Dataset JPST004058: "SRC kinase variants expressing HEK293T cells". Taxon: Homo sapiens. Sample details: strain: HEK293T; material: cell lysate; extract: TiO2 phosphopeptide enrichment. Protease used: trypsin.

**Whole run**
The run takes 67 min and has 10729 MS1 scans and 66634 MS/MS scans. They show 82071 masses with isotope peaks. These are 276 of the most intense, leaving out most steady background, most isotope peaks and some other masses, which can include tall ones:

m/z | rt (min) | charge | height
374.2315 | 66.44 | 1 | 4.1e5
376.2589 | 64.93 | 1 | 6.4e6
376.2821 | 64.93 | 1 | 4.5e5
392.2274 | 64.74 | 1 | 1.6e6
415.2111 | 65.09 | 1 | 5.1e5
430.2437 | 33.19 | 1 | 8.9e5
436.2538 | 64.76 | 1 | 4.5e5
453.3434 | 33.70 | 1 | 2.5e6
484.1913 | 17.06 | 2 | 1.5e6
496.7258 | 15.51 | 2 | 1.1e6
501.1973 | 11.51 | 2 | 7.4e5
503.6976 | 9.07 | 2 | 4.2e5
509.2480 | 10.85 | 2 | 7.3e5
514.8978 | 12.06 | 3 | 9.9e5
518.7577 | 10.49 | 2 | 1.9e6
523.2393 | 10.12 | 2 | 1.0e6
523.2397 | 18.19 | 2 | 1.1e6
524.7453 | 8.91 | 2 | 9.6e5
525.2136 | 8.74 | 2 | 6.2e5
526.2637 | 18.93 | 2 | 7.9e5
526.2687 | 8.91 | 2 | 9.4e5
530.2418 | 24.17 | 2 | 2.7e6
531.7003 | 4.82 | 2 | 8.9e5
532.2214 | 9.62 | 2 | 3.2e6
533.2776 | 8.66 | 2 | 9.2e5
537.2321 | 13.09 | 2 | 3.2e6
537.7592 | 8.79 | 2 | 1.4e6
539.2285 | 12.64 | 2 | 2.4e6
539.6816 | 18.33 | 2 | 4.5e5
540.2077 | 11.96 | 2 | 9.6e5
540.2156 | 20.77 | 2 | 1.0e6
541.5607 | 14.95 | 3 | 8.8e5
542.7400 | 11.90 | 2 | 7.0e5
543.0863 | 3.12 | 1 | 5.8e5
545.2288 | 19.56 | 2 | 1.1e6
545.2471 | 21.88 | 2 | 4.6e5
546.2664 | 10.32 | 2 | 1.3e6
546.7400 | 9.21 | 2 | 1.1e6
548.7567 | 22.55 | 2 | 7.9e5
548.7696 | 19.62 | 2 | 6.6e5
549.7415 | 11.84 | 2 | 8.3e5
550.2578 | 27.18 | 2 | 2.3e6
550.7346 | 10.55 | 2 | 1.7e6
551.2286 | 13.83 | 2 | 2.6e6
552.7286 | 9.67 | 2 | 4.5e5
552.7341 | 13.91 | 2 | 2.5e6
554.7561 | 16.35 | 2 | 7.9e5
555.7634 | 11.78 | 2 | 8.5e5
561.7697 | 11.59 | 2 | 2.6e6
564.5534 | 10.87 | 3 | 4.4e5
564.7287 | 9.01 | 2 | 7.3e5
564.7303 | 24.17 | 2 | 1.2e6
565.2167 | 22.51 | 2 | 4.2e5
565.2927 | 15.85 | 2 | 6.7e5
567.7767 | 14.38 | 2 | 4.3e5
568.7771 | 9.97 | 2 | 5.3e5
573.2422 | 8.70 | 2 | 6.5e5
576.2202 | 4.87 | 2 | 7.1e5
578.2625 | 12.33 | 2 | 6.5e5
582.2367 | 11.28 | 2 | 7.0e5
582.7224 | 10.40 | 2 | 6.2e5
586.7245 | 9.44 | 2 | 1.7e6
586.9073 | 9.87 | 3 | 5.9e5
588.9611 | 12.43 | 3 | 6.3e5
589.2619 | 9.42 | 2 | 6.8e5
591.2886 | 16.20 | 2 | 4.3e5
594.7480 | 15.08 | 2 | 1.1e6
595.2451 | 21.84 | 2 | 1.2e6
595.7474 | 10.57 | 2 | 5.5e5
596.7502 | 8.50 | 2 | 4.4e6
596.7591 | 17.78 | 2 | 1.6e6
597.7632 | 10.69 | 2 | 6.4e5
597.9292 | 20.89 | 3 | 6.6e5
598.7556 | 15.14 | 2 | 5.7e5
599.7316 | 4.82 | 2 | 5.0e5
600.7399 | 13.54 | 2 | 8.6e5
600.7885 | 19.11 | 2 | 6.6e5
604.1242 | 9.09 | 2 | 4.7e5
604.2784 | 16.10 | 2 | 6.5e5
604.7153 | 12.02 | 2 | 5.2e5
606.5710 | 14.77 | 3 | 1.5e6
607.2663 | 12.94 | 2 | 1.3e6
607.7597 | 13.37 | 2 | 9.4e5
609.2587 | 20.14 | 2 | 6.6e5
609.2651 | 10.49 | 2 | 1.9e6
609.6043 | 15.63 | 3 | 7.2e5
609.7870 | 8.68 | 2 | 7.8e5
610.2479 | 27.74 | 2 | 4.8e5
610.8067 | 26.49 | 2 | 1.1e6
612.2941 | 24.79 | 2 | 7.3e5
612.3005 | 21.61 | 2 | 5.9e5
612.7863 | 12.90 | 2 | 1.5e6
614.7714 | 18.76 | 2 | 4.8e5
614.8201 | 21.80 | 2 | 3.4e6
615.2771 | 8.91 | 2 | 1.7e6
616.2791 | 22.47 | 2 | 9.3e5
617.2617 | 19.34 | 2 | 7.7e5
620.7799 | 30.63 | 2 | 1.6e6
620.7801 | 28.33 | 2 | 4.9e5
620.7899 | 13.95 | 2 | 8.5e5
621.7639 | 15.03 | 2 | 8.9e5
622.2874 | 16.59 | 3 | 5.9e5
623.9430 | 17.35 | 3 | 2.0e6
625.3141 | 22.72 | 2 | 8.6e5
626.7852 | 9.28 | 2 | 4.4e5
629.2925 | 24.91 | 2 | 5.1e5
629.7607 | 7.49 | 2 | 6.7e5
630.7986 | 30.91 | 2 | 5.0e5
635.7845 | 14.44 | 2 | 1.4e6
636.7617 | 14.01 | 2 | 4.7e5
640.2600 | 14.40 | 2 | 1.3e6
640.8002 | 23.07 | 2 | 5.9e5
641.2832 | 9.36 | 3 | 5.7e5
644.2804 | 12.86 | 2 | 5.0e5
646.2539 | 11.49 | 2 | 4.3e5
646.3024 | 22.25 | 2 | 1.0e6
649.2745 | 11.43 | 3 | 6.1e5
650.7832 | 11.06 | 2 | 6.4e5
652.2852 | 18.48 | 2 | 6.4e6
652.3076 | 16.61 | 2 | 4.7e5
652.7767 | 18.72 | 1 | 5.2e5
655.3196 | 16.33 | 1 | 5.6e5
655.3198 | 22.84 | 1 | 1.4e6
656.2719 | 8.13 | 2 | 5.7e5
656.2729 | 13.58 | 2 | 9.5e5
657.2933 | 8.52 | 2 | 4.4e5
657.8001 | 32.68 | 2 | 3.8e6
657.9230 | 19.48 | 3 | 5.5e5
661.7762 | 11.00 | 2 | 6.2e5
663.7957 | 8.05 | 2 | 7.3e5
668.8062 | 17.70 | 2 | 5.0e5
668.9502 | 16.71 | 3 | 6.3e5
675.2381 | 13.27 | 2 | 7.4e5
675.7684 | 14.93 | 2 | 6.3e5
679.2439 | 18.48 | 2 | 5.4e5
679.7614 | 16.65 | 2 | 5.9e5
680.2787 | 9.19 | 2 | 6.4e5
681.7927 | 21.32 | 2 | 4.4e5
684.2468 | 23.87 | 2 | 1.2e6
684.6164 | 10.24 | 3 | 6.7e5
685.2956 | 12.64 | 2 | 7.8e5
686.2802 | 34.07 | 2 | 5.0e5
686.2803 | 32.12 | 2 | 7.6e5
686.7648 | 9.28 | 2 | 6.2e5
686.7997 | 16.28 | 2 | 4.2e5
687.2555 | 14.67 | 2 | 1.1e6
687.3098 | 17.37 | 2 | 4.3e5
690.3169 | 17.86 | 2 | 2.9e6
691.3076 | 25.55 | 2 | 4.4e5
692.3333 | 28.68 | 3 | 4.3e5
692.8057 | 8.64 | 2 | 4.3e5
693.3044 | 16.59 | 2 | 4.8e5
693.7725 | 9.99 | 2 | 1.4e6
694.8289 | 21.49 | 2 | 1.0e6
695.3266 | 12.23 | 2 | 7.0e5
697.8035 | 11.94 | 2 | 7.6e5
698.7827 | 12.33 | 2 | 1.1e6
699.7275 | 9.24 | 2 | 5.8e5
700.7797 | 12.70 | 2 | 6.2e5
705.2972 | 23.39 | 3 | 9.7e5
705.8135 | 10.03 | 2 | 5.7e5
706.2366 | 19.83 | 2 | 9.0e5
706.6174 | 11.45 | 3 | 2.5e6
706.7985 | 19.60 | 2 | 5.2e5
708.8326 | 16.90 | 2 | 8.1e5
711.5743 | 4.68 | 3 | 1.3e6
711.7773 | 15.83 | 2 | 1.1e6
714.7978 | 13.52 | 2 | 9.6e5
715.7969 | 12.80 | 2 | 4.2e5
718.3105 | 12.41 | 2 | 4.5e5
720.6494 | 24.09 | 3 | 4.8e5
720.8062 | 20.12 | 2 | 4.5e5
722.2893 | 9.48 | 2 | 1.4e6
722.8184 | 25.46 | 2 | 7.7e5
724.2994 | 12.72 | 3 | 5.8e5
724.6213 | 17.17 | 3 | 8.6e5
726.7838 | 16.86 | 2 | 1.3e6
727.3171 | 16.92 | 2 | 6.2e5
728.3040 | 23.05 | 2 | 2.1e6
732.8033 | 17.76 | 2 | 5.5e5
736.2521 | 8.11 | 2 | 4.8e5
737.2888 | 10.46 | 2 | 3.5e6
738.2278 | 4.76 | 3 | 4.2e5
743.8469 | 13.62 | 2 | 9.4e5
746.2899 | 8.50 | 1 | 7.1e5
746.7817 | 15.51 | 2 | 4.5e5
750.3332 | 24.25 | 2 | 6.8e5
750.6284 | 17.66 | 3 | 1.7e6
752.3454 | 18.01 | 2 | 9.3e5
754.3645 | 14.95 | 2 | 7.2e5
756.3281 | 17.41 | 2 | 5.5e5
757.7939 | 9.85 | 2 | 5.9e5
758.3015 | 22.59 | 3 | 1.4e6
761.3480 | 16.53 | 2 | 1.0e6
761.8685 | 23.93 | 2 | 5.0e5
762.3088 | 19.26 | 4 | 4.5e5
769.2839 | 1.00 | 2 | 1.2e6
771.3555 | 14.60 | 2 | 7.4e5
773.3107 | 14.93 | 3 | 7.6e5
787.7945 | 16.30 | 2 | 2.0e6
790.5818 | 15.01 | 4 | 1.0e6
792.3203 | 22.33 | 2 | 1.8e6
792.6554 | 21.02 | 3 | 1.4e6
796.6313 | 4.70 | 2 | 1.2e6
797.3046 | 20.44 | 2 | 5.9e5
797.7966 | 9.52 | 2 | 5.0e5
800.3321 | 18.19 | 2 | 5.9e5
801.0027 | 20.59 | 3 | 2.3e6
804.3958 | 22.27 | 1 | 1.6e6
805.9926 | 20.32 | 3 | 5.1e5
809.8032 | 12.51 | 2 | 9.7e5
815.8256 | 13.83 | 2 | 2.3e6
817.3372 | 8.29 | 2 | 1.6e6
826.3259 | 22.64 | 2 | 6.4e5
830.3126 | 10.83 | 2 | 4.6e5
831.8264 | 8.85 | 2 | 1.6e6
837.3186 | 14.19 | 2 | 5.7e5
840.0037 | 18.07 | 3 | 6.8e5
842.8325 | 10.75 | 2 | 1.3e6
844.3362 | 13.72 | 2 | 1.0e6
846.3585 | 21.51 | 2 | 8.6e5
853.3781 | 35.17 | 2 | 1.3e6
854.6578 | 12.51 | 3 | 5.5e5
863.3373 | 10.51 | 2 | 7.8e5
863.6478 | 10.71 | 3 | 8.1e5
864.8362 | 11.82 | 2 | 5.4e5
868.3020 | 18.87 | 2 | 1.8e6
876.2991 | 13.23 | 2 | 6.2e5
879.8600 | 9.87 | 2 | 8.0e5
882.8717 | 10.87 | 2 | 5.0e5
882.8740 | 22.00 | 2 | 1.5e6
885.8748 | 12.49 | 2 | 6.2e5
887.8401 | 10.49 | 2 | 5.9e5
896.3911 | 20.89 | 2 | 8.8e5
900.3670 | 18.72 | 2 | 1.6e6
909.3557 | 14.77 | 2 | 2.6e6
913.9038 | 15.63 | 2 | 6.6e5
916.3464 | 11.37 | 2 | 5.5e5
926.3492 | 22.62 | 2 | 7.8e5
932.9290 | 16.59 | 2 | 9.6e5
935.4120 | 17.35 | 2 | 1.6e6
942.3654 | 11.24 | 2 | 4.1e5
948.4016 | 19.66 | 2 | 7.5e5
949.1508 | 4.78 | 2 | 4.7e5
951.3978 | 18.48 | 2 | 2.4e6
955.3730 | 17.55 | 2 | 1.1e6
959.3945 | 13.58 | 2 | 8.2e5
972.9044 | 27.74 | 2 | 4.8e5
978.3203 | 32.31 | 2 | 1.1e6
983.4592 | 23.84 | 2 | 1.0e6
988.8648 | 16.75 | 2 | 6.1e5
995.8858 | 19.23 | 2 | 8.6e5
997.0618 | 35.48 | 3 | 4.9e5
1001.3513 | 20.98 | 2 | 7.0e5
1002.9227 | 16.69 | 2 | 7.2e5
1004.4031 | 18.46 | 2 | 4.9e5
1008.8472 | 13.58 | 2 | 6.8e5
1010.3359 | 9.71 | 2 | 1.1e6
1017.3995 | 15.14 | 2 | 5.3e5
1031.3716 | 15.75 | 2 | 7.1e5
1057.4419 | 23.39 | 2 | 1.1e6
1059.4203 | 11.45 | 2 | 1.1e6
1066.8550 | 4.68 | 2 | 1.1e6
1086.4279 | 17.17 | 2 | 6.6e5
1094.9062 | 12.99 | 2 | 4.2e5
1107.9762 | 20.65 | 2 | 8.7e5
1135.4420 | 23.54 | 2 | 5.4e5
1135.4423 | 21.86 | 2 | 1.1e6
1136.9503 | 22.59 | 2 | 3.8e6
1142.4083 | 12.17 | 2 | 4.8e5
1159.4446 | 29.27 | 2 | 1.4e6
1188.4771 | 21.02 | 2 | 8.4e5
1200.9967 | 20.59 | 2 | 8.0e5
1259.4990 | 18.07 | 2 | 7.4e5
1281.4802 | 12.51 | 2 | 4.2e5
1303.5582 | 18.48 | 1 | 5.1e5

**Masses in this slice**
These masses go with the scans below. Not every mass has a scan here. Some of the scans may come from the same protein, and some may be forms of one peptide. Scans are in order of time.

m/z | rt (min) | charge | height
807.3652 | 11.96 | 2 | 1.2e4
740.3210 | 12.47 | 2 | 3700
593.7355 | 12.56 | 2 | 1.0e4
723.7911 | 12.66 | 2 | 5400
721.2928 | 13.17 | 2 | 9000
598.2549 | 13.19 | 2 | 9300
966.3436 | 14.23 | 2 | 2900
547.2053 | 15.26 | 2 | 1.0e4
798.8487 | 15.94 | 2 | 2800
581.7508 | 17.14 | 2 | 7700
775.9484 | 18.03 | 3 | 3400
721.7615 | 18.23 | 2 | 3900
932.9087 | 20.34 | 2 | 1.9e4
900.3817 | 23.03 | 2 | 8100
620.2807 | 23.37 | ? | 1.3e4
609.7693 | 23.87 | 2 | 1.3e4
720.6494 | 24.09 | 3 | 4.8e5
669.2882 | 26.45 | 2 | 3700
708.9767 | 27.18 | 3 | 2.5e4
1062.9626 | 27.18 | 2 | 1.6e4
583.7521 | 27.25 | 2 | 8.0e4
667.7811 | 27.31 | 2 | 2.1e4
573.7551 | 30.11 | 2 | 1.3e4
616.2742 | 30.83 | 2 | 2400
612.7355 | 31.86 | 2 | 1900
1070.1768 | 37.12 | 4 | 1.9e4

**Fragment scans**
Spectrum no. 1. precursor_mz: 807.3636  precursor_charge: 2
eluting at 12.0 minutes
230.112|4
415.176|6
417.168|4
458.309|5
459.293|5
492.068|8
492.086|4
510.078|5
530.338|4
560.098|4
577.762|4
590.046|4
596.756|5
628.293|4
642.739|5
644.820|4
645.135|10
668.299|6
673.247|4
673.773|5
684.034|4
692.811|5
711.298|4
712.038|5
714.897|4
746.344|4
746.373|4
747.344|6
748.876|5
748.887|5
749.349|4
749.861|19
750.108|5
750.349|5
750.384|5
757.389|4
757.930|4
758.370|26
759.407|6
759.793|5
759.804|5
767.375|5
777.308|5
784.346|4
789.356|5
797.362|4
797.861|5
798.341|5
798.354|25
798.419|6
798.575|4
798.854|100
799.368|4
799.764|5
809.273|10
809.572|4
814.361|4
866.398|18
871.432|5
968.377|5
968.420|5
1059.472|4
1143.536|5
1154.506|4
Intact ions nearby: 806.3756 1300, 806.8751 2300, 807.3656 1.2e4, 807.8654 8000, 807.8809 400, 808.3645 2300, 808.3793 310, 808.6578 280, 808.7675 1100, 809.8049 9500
First choice: QTETSVNASRS[Phospho]PEK
P(correct): 0.70
Alternatives: QTETSVNAS[Phospho]RSPEK, probability 0.15
Matched peaks under the best match:
230.112,b2
577.762,y10^2
628.293,y11^2
692.811,y12^2
758.370,precursor-98^2
798.354,precursor-18^2
798.854,precursor-17^2
814.361,b8-17
968.420,y8
1143.536,b11-98
1154.506,y10

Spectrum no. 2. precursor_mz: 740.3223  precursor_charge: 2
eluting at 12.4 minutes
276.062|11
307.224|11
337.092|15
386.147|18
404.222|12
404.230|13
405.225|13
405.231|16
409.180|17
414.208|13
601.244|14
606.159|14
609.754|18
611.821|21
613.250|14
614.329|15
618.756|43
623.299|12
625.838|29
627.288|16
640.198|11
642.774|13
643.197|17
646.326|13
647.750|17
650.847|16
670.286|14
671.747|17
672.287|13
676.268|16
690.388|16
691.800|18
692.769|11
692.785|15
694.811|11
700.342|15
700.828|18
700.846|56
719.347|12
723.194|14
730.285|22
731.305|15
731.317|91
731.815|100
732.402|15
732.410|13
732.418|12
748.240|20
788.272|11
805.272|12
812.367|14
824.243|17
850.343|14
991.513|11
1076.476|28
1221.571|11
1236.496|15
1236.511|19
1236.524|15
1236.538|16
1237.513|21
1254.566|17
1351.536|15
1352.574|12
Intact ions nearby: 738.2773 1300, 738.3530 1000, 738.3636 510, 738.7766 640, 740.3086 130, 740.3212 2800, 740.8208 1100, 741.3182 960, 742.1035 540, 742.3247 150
First choice: KN[Deamidated]C[Carbamidomethyl]TY[Phospho]TQVQTR
P(correct): 0.35
Alternatives: -
Matched peaks:
386.147,b3-18
404.222,y3
606.159,int C[Carbamidomethyl]TY[Phospho]T
609.754,y9-18^2
614.329,y5-17
618.756,y9^2
676.268,y10^2
731.317,precursor-18^2
731.815,precursor-17^2
732.402,y6
748.240,b5
1076.476,y8
1236.511,y9
1237.513,y9 13C
1351.536,y10

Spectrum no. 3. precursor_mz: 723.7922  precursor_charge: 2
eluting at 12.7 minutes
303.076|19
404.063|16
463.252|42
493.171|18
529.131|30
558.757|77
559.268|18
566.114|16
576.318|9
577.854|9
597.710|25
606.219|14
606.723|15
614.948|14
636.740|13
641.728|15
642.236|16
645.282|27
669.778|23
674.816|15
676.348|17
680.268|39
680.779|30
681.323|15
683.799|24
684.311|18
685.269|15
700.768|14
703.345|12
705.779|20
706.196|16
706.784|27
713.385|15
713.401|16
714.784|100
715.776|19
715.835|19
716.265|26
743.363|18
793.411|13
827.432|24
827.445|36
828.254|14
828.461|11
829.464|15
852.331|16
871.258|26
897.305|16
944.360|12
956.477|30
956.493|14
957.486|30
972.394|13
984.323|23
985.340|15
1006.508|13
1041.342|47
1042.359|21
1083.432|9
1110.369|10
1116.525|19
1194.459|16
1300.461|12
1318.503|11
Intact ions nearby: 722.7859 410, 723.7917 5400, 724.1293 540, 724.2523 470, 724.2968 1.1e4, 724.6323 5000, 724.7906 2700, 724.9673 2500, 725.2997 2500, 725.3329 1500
First choice: SY[Phospho]C[Carbamidomethyl]ENHLGSTAK
P(correct): 0.95
Alternatives: -
Matched peaks:
303.076,a2
463.252,y5
558.757,y10^2
606.219,b10-18^2
606.723,b10-18^2 13C
641.728,b11-18^2
642.236,b11-17^2
680.268,y11^2
713.401,y7
714.784,precursor-18^2
827.432,y8
871.258,b6
956.477,y9
957.486,y9 13C
984.323,b7
1041.342,b8
1110.369,b9-18
1116.525,y10
1300.461,b11

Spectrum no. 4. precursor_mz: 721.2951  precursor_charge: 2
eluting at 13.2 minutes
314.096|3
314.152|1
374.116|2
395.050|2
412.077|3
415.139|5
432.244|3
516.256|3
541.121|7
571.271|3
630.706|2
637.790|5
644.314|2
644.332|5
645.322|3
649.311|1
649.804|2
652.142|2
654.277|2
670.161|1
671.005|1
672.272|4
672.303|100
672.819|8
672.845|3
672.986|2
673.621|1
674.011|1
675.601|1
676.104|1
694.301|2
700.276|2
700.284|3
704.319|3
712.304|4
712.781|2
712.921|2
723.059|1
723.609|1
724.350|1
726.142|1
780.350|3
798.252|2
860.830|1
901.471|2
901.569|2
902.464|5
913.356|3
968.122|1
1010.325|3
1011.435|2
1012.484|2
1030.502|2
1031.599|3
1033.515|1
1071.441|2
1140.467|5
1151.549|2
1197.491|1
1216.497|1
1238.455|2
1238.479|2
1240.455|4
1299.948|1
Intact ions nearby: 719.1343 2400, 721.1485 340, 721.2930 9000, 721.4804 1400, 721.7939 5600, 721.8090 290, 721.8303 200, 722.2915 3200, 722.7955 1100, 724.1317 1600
First choice: S[Phospho]DEEEKPDVEGK
P(correct): 0.99
Alternatives: -
Matched peaks:
314.096,b3-98
314.152,y6-17^2
412.077,b3
432.244,y4
541.121,b4
571.271,y10-18^2
637.790,y11^2
644.332,y6
652.142,b5-18
670.161,b5
672.303,precursor-98^2
700.276,b6-98
712.781,precursor-17^2
798.252,b6
901.471,y8
1010.325,b8
1011.435,b9-98
1012.484,y9-18
1030.502,y9
1140.467,b10-98
1197.491,b11-98
1238.455,b10

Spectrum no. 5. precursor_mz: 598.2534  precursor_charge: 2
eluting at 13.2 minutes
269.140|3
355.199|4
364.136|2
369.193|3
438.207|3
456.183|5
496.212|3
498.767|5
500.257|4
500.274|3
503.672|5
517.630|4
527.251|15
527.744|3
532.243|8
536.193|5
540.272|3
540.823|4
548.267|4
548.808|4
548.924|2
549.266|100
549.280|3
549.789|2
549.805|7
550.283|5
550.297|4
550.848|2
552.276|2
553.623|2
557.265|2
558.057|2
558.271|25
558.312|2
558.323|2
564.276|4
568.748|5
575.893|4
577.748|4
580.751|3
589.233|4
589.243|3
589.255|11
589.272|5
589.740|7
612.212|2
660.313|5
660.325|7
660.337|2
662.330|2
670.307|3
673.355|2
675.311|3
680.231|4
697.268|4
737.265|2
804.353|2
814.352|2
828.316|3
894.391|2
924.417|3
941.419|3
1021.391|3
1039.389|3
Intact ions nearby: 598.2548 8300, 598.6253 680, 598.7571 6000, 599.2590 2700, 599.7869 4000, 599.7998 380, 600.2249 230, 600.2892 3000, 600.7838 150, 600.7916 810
First choice: [Gln->pyro-Glu]-QRTS[Phospho]GSGFHR
P(correct): 0.90
Alternatives: -
Matched peaks:
369.193,b3
438.207,b4-98
456.183,y8-17^2
536.193,b4
549.266,precursor-98^2
589.243,precursor-18^2
589.740,precursor-17^2
660.325,y6
680.231,b6
737.265,b7
1021.391,b9

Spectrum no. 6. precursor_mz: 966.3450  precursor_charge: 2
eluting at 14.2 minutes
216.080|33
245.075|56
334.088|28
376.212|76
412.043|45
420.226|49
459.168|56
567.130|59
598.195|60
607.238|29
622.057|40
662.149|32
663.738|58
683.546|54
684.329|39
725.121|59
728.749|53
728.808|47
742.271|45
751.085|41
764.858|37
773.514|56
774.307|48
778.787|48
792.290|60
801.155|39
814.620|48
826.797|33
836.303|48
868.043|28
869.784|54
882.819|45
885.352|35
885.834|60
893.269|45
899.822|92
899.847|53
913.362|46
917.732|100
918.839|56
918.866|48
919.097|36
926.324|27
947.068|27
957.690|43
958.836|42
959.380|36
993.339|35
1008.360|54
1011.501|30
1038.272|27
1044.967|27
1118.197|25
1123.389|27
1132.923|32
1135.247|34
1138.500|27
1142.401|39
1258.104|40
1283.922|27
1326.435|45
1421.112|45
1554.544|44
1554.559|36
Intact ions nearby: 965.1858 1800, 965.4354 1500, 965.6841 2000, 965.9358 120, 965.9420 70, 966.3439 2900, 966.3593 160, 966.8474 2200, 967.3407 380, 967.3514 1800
First choice: RGGGSGGGEES[Phospho]EGEEVDED
P(correct): 0.45
Alternatives: RGGGS[Phospho]GGGEESEGEEVDED, probability 0.45
Matched peaks under the best match:
245.075,y2-18
459.168,y4-18
663.738,b14^2
728.808,b16-98^2
792.290,y7
826.797,b17-17^2
899.822,b18^2
913.362,b11-98
993.339,b11-18
1123.389,b12-17
1326.435,b14
1554.559,b16

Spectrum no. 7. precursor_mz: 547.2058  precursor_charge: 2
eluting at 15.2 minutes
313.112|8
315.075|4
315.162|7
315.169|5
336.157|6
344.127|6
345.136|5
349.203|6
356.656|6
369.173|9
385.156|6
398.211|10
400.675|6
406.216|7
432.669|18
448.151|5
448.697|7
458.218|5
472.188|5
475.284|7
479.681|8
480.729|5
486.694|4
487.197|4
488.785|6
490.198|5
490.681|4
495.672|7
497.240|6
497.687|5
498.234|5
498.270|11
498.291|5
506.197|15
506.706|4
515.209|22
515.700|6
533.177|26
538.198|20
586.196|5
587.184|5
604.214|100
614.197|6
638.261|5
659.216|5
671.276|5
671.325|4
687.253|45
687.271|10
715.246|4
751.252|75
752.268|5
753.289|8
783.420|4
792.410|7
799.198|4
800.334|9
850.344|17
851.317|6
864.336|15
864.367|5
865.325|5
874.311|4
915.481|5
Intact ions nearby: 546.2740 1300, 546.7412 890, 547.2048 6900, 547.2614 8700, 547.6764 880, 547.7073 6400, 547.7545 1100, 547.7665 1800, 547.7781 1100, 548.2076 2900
First choice: GGDLM[Oxidation]AY[Phospho]DR
P(correct): 0.99
Alternatives: -
Matched peaks:
315.075,int AY[Phospho]
400.675,y6-64^2
432.669,y6^2
472.188,b5-18
490.198,b5
497.240,b6-64
515.209,precursor-64^2
533.177,y3
538.198,precursor-18^2
587.184,y4-17
604.214,y4
687.253,y5-64
751.252,y5
800.334,y6-64
864.336,y6

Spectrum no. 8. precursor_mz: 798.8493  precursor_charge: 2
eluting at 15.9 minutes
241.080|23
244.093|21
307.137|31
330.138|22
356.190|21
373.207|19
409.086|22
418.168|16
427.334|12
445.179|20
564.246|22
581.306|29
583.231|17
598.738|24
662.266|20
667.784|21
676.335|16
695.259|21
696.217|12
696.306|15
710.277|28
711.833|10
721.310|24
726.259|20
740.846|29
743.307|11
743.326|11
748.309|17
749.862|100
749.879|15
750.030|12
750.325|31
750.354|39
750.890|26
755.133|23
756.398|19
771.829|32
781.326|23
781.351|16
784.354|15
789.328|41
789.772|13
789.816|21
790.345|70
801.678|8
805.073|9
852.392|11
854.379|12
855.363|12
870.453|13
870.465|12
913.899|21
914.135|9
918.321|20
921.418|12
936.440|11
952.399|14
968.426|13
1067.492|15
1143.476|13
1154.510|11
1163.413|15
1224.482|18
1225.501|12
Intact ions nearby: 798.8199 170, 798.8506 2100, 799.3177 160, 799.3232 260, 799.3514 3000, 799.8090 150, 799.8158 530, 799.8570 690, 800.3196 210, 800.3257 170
First choice: [Gln->pyro-Glu]-QTETSVNASRS[Phospho]PEK
P(correct): 0.75
Alternatives: [Gln->pyro-Glu]-QTETSVNAS[Phospho]RSPEK, probability 0.10
Matched peaks under the best match:
373.207,y3
696.306,y5
743.326,b7
749.862,precursor-98^2
756.398,y7-98
790.345,precursor-17^2
854.379,y7
870.453,y8-98
968.426,y8
1067.492,y9
1154.510,y10
1224.482,b11

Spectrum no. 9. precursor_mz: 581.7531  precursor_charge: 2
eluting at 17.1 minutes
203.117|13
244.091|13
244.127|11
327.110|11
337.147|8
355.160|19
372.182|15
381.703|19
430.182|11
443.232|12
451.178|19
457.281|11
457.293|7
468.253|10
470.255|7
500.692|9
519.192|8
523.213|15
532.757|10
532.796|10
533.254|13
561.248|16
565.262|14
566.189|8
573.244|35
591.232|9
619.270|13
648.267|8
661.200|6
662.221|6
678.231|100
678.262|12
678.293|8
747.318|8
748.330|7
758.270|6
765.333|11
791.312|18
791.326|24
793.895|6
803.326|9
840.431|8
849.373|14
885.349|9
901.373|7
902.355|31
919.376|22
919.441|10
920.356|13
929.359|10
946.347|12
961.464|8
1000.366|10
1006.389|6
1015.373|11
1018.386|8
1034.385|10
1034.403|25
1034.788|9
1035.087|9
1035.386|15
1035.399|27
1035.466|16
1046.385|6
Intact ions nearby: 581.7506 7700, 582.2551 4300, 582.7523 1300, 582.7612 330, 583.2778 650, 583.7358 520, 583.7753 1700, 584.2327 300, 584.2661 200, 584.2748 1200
First choice: KDQIMY[Phospho]ER
P(correct): 0.99
Alternatives: -
Matched peaks:
244.127,b2
355.160,b3-17
372.182,b3
430.182,b6^2
451.178,y6-18^2
468.253,b4-17
532.757,precursor-98^2
533.254,precursor-98^2 13C
573.244,precursor-17^2
661.200,y4-17
678.231,y4
791.312,y5
901.373,y6-18
902.355,y6-17
919.376,y6
1034.403,y7

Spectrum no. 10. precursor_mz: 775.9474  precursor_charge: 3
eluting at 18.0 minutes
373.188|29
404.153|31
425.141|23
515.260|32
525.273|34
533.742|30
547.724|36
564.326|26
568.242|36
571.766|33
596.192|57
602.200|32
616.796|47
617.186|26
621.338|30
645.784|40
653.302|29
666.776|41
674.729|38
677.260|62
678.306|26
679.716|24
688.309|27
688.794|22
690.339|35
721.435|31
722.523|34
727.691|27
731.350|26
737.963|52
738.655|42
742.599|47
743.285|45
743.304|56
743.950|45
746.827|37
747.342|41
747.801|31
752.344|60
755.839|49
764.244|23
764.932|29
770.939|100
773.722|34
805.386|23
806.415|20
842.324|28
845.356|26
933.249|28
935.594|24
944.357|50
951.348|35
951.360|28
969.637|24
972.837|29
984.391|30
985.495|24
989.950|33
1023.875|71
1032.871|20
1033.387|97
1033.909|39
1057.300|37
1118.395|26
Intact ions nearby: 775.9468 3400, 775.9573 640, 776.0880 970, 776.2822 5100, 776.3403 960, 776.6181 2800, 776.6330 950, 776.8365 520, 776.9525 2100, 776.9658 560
First choice: unassigned

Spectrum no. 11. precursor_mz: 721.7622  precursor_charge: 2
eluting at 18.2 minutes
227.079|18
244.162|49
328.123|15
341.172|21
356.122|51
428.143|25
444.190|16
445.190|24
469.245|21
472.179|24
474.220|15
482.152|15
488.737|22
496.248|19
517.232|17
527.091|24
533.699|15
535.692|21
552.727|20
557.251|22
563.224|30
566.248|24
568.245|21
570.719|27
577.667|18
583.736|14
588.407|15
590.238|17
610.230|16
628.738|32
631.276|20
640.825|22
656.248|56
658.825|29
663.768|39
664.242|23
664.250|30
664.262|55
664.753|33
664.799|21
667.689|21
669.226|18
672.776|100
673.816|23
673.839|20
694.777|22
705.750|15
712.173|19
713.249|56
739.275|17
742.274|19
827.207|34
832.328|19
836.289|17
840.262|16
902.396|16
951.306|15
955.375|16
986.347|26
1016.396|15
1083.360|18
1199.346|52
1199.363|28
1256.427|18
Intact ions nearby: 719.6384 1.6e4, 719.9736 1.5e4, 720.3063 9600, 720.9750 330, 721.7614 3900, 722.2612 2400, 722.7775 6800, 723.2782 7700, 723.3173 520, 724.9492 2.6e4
First choice: WGEAS[Phospho]NDEDDPK
P(correct): 0.99
Alternatives: -
Matched peaks:
244.162,y2
444.190,b4
474.220,y4
535.692,y9^2
672.776,precursor-98^2
713.249,precursor-17^2
742.274,b7-98
832.328,y7
840.262,b7
951.306,b8-18
986.347,b9-98
1199.346,b10
1256.427,y11

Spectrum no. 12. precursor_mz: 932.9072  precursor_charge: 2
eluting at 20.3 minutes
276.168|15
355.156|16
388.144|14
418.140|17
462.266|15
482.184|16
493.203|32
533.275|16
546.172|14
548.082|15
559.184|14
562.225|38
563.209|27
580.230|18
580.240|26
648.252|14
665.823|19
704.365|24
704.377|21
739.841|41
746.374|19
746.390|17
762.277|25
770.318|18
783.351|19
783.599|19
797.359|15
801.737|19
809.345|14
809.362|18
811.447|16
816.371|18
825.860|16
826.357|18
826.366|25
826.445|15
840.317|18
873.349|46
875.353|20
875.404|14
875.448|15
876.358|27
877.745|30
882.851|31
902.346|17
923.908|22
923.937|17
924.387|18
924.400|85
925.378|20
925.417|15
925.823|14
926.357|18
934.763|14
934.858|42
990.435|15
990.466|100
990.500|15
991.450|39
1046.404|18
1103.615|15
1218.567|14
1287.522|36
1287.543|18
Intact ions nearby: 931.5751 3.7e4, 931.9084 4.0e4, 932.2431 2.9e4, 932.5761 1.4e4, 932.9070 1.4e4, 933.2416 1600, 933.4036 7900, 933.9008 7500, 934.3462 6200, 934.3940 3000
First choice: SQGDMQDLN[Deamidated]GNNQSVTR
P(correct): 0.75
Alternatives: SQGDMQDLNGN[Deamidated]NQSVTR, probability 0.25
Matched peaks under the best match:
276.168,y2
388.144,b4
462.266,y4
704.365,y6
762.277,b7
816.371,y15-18^2
875.353,b8
875.448,y8
923.908,precursor-18^2
924.400,precursor-17^2
990.466,y9
1218.567,y11

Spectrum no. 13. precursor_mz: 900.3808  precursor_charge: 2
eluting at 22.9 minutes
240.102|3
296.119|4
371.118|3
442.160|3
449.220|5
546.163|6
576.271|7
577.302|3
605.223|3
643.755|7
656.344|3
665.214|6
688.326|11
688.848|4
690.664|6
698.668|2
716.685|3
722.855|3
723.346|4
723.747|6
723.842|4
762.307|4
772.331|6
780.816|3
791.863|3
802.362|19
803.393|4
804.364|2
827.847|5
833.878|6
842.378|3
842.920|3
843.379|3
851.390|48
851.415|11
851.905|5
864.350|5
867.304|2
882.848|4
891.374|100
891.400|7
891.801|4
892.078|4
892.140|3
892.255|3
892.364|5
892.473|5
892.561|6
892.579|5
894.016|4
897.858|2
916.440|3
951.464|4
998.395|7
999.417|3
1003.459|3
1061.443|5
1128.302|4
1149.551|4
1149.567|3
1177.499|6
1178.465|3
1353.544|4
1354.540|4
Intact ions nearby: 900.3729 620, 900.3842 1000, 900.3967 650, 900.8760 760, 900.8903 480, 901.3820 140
First choice: no reliable match

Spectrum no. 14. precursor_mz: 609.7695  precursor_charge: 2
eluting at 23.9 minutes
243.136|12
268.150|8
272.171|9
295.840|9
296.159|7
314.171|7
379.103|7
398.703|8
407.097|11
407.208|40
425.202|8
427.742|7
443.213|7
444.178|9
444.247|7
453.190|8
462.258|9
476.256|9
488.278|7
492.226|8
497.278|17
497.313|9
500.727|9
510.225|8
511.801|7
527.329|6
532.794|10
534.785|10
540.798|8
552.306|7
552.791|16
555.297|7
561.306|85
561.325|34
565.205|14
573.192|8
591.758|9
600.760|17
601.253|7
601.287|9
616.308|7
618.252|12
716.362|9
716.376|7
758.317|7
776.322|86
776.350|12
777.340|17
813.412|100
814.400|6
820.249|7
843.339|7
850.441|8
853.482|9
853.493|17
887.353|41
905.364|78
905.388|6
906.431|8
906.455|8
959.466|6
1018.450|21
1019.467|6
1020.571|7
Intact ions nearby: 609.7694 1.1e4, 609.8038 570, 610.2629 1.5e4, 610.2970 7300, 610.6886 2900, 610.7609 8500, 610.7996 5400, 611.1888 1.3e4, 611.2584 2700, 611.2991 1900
First choice: EAIEGTY[Phospho]IDK
P(correct): 0.90
Alternatives: -
Matched peaks:
296.159,b3-18
314.171,b3
425.202,b4-18
443.213,b4
444.178,y7-18^2
453.190,y7^2
500.727,y8-18^2
573.192,int TY[Phospho]ID
600.760,precursor-18^2
601.253,precursor-17^2
601.287,b6
618.252,y4
758.317,y6-18
776.322,y6
887.353,y7-18
905.364,y7
1018.450,y8

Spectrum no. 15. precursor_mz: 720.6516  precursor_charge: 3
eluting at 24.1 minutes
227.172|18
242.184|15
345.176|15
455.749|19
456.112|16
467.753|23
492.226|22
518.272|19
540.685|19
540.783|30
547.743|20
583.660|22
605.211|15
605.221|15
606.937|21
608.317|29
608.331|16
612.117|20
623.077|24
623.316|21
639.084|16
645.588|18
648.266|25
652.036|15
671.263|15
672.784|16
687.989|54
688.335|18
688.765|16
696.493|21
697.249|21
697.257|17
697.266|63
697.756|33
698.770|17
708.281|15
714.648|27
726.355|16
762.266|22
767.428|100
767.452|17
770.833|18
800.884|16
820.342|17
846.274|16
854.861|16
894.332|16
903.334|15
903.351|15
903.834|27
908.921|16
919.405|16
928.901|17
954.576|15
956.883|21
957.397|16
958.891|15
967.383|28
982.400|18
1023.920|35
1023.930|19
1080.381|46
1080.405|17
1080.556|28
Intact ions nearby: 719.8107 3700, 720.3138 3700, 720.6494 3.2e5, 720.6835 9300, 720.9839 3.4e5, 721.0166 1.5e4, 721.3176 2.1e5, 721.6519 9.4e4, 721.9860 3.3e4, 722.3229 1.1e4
First choice: LLKPGEEPSEY[Phospho]TDEEDTK
P(correct): 0.60
Alternatives: LLKPGEEPSEYT[Phospho]DEEDTK, probability 0.30
Matched peaks under the best match:
227.172,b2
345.176,y3-18
467.753,b9-17^2
492.226,y4
540.685,y8^2
540.783,b10^2
605.211,y9^2
687.989,precursor-98^3
697.257,y11^2
714.648,precursor-18^3
767.428,b7
894.332,y15-18^2
903.334,y15^2
903.834,y15^2 13C
956.883,b16^2
967.383,y16^2
1023.930,y17^2
1080.381,y8
1080.556,b10

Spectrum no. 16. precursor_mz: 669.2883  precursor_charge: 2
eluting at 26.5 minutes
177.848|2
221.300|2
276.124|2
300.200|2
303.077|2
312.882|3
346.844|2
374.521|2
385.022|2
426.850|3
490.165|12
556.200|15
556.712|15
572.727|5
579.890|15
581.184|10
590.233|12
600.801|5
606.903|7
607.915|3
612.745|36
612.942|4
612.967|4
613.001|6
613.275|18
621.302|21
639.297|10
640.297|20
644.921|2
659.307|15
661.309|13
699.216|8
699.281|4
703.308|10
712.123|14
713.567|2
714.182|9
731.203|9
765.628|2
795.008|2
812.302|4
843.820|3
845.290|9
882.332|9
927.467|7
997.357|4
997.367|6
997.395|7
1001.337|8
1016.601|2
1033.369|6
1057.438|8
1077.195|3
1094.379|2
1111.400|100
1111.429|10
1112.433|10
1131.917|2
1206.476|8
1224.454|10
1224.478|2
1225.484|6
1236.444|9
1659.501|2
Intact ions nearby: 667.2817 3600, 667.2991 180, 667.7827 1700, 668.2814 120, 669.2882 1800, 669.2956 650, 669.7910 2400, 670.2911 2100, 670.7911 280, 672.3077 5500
First choice: IINDY[Phospho]EEFSK
P(correct): 0.99
Alternatives: -
Matched peaks:
556.200,y8^2
612.745,y9^2
639.297,y5
699.281,b5
882.332,y6
997.357,y7
1094.379,y8-17
1111.400,y8
1206.476,y9-18
1224.478,y9

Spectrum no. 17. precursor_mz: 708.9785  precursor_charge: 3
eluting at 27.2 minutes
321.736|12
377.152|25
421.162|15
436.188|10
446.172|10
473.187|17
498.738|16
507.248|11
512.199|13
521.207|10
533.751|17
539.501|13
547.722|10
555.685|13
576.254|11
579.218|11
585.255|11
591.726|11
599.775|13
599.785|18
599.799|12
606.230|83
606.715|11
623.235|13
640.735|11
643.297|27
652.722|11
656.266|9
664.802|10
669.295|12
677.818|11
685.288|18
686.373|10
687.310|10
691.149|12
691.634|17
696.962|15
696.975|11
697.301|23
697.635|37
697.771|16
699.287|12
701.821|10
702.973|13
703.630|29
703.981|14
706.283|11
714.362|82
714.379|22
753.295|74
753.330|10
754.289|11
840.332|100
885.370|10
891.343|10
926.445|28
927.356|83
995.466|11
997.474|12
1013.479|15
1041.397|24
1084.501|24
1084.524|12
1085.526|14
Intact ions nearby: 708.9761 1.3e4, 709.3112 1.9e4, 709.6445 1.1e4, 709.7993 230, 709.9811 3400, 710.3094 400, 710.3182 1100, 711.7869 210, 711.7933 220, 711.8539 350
First choice: KLDVEEPDSANSSFY[Phospho]STR
P(correct): 0.90
Alternatives: -
Matched peaks:
377.152,y5^2
473.187,int DVEE
498.738,b9-17^2
507.248,b9^2
512.199,y8-18^2
521.207,y8^2
533.751,b10-18^2
547.722,y9-18^2
591.726,y10-17^2
599.785,b11^2
606.230,y4
643.297,b12^2
677.818,b13-18^2
686.373,a6
697.771,y12-17^2
702.973,precursor-18^3
706.283,y12^2
714.362,b6
753.295,y5
840.332,y6
926.445,b8
927.356,y7
995.466,b9-18
1013.479,b9
1041.397,y8
1084.524,b10
1085.526,b10 13C

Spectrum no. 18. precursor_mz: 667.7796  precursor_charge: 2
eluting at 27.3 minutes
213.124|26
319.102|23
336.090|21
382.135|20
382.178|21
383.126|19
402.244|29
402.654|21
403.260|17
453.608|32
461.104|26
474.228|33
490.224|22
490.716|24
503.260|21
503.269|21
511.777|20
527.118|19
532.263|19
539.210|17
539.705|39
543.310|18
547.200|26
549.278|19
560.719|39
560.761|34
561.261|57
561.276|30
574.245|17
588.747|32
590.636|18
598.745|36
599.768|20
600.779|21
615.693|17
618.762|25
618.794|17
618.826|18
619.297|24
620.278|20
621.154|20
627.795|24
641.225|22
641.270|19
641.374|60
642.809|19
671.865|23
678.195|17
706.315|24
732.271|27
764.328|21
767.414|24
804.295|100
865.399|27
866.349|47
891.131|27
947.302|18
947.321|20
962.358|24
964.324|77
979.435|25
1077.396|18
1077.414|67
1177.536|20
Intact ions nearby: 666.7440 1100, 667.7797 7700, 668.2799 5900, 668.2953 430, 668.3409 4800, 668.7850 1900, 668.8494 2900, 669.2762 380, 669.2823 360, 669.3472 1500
First choice: SAVLC[Carbamidomethyl]YS[Phospho]PSDR
P(correct): 0.95
Alternatives: -
Matched peaks:
402.654,y6^2
474.228,y4
490.224,y8-98^2
539.210,y8^2
588.747,y9^2
618.794,precursor-98^2
619.297,precursor-98^2 13C
641.225,y5
706.315,y6-98
804.295,y6
866.349,y7-98
947.302,y7-17
964.324,y7
979.435,y8-98
1077.414,y8

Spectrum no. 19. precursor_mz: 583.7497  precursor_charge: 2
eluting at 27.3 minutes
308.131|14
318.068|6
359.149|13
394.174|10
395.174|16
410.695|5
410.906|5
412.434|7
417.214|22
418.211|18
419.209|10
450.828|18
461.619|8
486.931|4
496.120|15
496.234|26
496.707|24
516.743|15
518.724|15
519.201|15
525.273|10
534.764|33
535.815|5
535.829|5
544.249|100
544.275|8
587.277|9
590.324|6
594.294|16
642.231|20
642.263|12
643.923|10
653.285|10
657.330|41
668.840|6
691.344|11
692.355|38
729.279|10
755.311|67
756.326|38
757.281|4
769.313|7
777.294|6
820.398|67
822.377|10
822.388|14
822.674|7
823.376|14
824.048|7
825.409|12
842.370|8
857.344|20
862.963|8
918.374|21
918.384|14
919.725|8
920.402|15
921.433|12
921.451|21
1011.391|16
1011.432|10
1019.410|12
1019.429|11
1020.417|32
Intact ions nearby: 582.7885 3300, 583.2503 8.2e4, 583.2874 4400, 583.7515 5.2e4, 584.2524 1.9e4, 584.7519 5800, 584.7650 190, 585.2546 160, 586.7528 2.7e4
First choice: FTYLGS[Phospho]QDR
P(correct): 0.99
Alternatives: -
Matched peaks:
394.174,b3-18
410.695,y7-98^2
418.211,y3
525.273,b4
534.764,precursor-98^2
544.249,y5-98
642.231,y5
657.330,y6-98
755.311,y6
820.398,y7-98
918.374,y7
921.451,y8-98
1019.410,y8

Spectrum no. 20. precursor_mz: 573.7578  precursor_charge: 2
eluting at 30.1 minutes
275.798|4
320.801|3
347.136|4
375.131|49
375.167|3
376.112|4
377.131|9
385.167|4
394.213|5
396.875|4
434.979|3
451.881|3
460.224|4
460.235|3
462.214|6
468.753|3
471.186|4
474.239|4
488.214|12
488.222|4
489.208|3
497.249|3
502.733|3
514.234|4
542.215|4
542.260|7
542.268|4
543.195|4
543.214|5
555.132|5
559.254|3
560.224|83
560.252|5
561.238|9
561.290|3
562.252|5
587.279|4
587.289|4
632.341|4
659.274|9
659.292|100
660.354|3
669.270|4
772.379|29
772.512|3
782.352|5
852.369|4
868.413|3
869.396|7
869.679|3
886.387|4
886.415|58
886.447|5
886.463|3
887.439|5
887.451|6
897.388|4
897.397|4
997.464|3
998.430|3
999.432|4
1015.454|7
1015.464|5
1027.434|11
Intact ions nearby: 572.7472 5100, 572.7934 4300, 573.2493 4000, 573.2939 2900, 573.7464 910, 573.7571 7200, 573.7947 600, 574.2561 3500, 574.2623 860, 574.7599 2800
First choice: MENLVAY[Phospho]AR
P(correct): 0.99
Alternatives: -
Matched peaks:
347.136,a3
375.131,b3
460.224,a4
471.186,b4-17
488.214,b4
542.215,y4-18
543.195,y4-17
560.224,y4
587.289,b5
659.292,y5
772.379,y6
869.396,y7-17
886.415,y7
997.464,y8-18
998.430,y8-17
1015.464,y8

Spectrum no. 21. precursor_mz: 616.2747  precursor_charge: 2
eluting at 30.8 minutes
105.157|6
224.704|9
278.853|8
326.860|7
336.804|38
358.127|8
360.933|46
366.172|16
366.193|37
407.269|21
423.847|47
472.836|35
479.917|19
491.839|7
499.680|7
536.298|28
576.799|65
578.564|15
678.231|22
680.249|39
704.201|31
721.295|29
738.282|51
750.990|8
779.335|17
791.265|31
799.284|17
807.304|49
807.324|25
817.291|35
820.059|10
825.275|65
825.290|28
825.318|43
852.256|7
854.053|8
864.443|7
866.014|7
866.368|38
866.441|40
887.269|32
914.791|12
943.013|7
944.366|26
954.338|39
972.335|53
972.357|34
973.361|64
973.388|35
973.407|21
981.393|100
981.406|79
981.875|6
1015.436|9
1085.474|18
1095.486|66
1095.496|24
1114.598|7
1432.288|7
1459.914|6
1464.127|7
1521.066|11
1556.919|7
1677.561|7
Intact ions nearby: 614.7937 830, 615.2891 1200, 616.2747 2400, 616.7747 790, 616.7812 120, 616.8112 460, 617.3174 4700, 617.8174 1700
First choice: HLDSY[Phospho]EFLK
P(correct): 0.99
Alternatives: -
Matched peaks:
366.172,b3
407.269,y3
536.298,y4
678.231,b5-18
779.335,y5
825.275,b6
866.368,y6
954.338,b7-18
972.357,b7
981.393,y7

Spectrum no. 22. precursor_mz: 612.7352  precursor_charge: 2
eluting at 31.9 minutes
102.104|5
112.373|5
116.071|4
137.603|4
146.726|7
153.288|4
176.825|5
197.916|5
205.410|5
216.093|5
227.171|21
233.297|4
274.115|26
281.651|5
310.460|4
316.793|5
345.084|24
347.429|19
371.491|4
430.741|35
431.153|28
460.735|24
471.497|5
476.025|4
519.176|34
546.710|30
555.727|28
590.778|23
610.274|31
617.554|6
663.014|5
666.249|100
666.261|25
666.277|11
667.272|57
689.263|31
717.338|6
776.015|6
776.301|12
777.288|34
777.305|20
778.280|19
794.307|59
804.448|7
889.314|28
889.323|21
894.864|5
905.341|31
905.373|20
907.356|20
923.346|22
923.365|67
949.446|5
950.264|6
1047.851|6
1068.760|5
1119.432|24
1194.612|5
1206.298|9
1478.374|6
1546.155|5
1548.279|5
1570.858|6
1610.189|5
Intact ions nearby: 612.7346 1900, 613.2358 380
First choice: DWEQFEY[Phospho]K
P(correct): 0.99
Alternatives: -
Matched peaks:
274.115,a2
431.153,b3
519.176,y3
666.249,y4
776.301,y5-18
794.307,y5
905.341,y6-18
923.346,y6

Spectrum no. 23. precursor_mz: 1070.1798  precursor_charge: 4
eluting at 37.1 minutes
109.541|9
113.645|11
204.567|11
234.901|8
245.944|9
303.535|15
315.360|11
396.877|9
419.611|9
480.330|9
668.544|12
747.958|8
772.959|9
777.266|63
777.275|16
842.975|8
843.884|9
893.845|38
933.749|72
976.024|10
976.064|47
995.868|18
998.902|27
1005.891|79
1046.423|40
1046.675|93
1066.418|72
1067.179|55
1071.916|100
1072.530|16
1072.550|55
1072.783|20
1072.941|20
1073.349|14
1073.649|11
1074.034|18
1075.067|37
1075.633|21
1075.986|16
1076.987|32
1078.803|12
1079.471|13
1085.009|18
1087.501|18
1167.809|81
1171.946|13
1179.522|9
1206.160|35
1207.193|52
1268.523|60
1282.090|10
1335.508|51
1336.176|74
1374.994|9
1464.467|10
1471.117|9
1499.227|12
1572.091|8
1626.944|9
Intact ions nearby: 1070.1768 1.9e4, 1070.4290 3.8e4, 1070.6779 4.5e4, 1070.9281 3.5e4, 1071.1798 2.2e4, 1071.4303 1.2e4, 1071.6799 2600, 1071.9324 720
First choice: unidentified

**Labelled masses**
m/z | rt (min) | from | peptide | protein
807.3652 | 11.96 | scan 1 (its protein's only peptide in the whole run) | QTETSVNASRS[Phospho]PEK (site uncertain) | MPHOSPH9 (rests on one peptide)
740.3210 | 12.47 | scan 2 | KN[Deamidated]C[Carbamidomethyl]TY[Phospho]TQVQTR (only a guess) | TCEA1 (or a close relative), if the peptide is right
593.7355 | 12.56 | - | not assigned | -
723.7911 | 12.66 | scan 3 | SY[Phospho]C[Carbamidomethyl]ENHLGSTAK | ORC3
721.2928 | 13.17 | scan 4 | S[Phospho]DEEEKPDVEGK | TCEAL3
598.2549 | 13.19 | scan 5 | [Gln->pyro-Glu]-QRTS[Phospho]GSGFHR | WTAP
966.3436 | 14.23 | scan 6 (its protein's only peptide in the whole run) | RGGGSGGGEES[Phospho]EGEEVDED (site uncertain) | PURB (rests on one peptide)
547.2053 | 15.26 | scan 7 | GGDLM[Oxidation]AY[Phospho]DR | HNRNPK
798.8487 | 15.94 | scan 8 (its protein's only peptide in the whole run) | [Gln->pyro-Glu]-QTETSVNASRS[Phospho]PEK (site uncertain) | MPHOSPH9 (rests on one peptide)
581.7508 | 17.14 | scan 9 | KDQIMY[Phospho]ER | NVL
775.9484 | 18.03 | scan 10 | not assigned | -
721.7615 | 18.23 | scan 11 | WGEAS[Phospho]NDEDDPK | SNAPC4
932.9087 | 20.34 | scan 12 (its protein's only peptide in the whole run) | SQGDMQDLN[Deamidated]GNNQSVTR (site uncertain) | STAT3 (rests on one peptide)
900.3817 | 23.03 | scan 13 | not assigned | -
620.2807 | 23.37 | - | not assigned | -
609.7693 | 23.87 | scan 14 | EAIEGTY[Phospho]IDK | RPS11
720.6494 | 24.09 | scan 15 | LLKPGEEPSEY[Phospho]TDEEDTK (site uncertain) | PGRMC2
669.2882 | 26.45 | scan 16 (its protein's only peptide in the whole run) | IINDY[Phospho]EEFSK | CASP8 (rests on one peptide)
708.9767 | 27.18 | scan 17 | KLDVEEPDSANSSFY[Phospho]STR | NUMA1
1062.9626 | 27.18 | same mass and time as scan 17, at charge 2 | KLDVEEPDSANSSFY[Phospho]STR | NUMA1
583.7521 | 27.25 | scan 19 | FTYLGS[Phospho]QDR | ZC3HAV1
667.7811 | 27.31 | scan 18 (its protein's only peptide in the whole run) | SAVLC[Carbamidomethyl]YS[Phospho]PSDR | ANKLE2 (rests on one peptide)
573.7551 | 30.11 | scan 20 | MENLVAY[Phospho]AR | EP300
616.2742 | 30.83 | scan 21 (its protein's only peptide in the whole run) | HLDSY[Phospho]EFLK | ITGB3BP (rests on one peptide)
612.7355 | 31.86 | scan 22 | DWEQFEY[Phospho]K | NUMA1
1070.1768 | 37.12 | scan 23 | not assigned | -

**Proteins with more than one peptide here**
- Scans 17 and 22: 2 peptides of Nuclear mitotic apparatus protein 1 (NUMA1, Q14980). These scans cover residues 115-122 and 1822-1839 of its 2115 residues.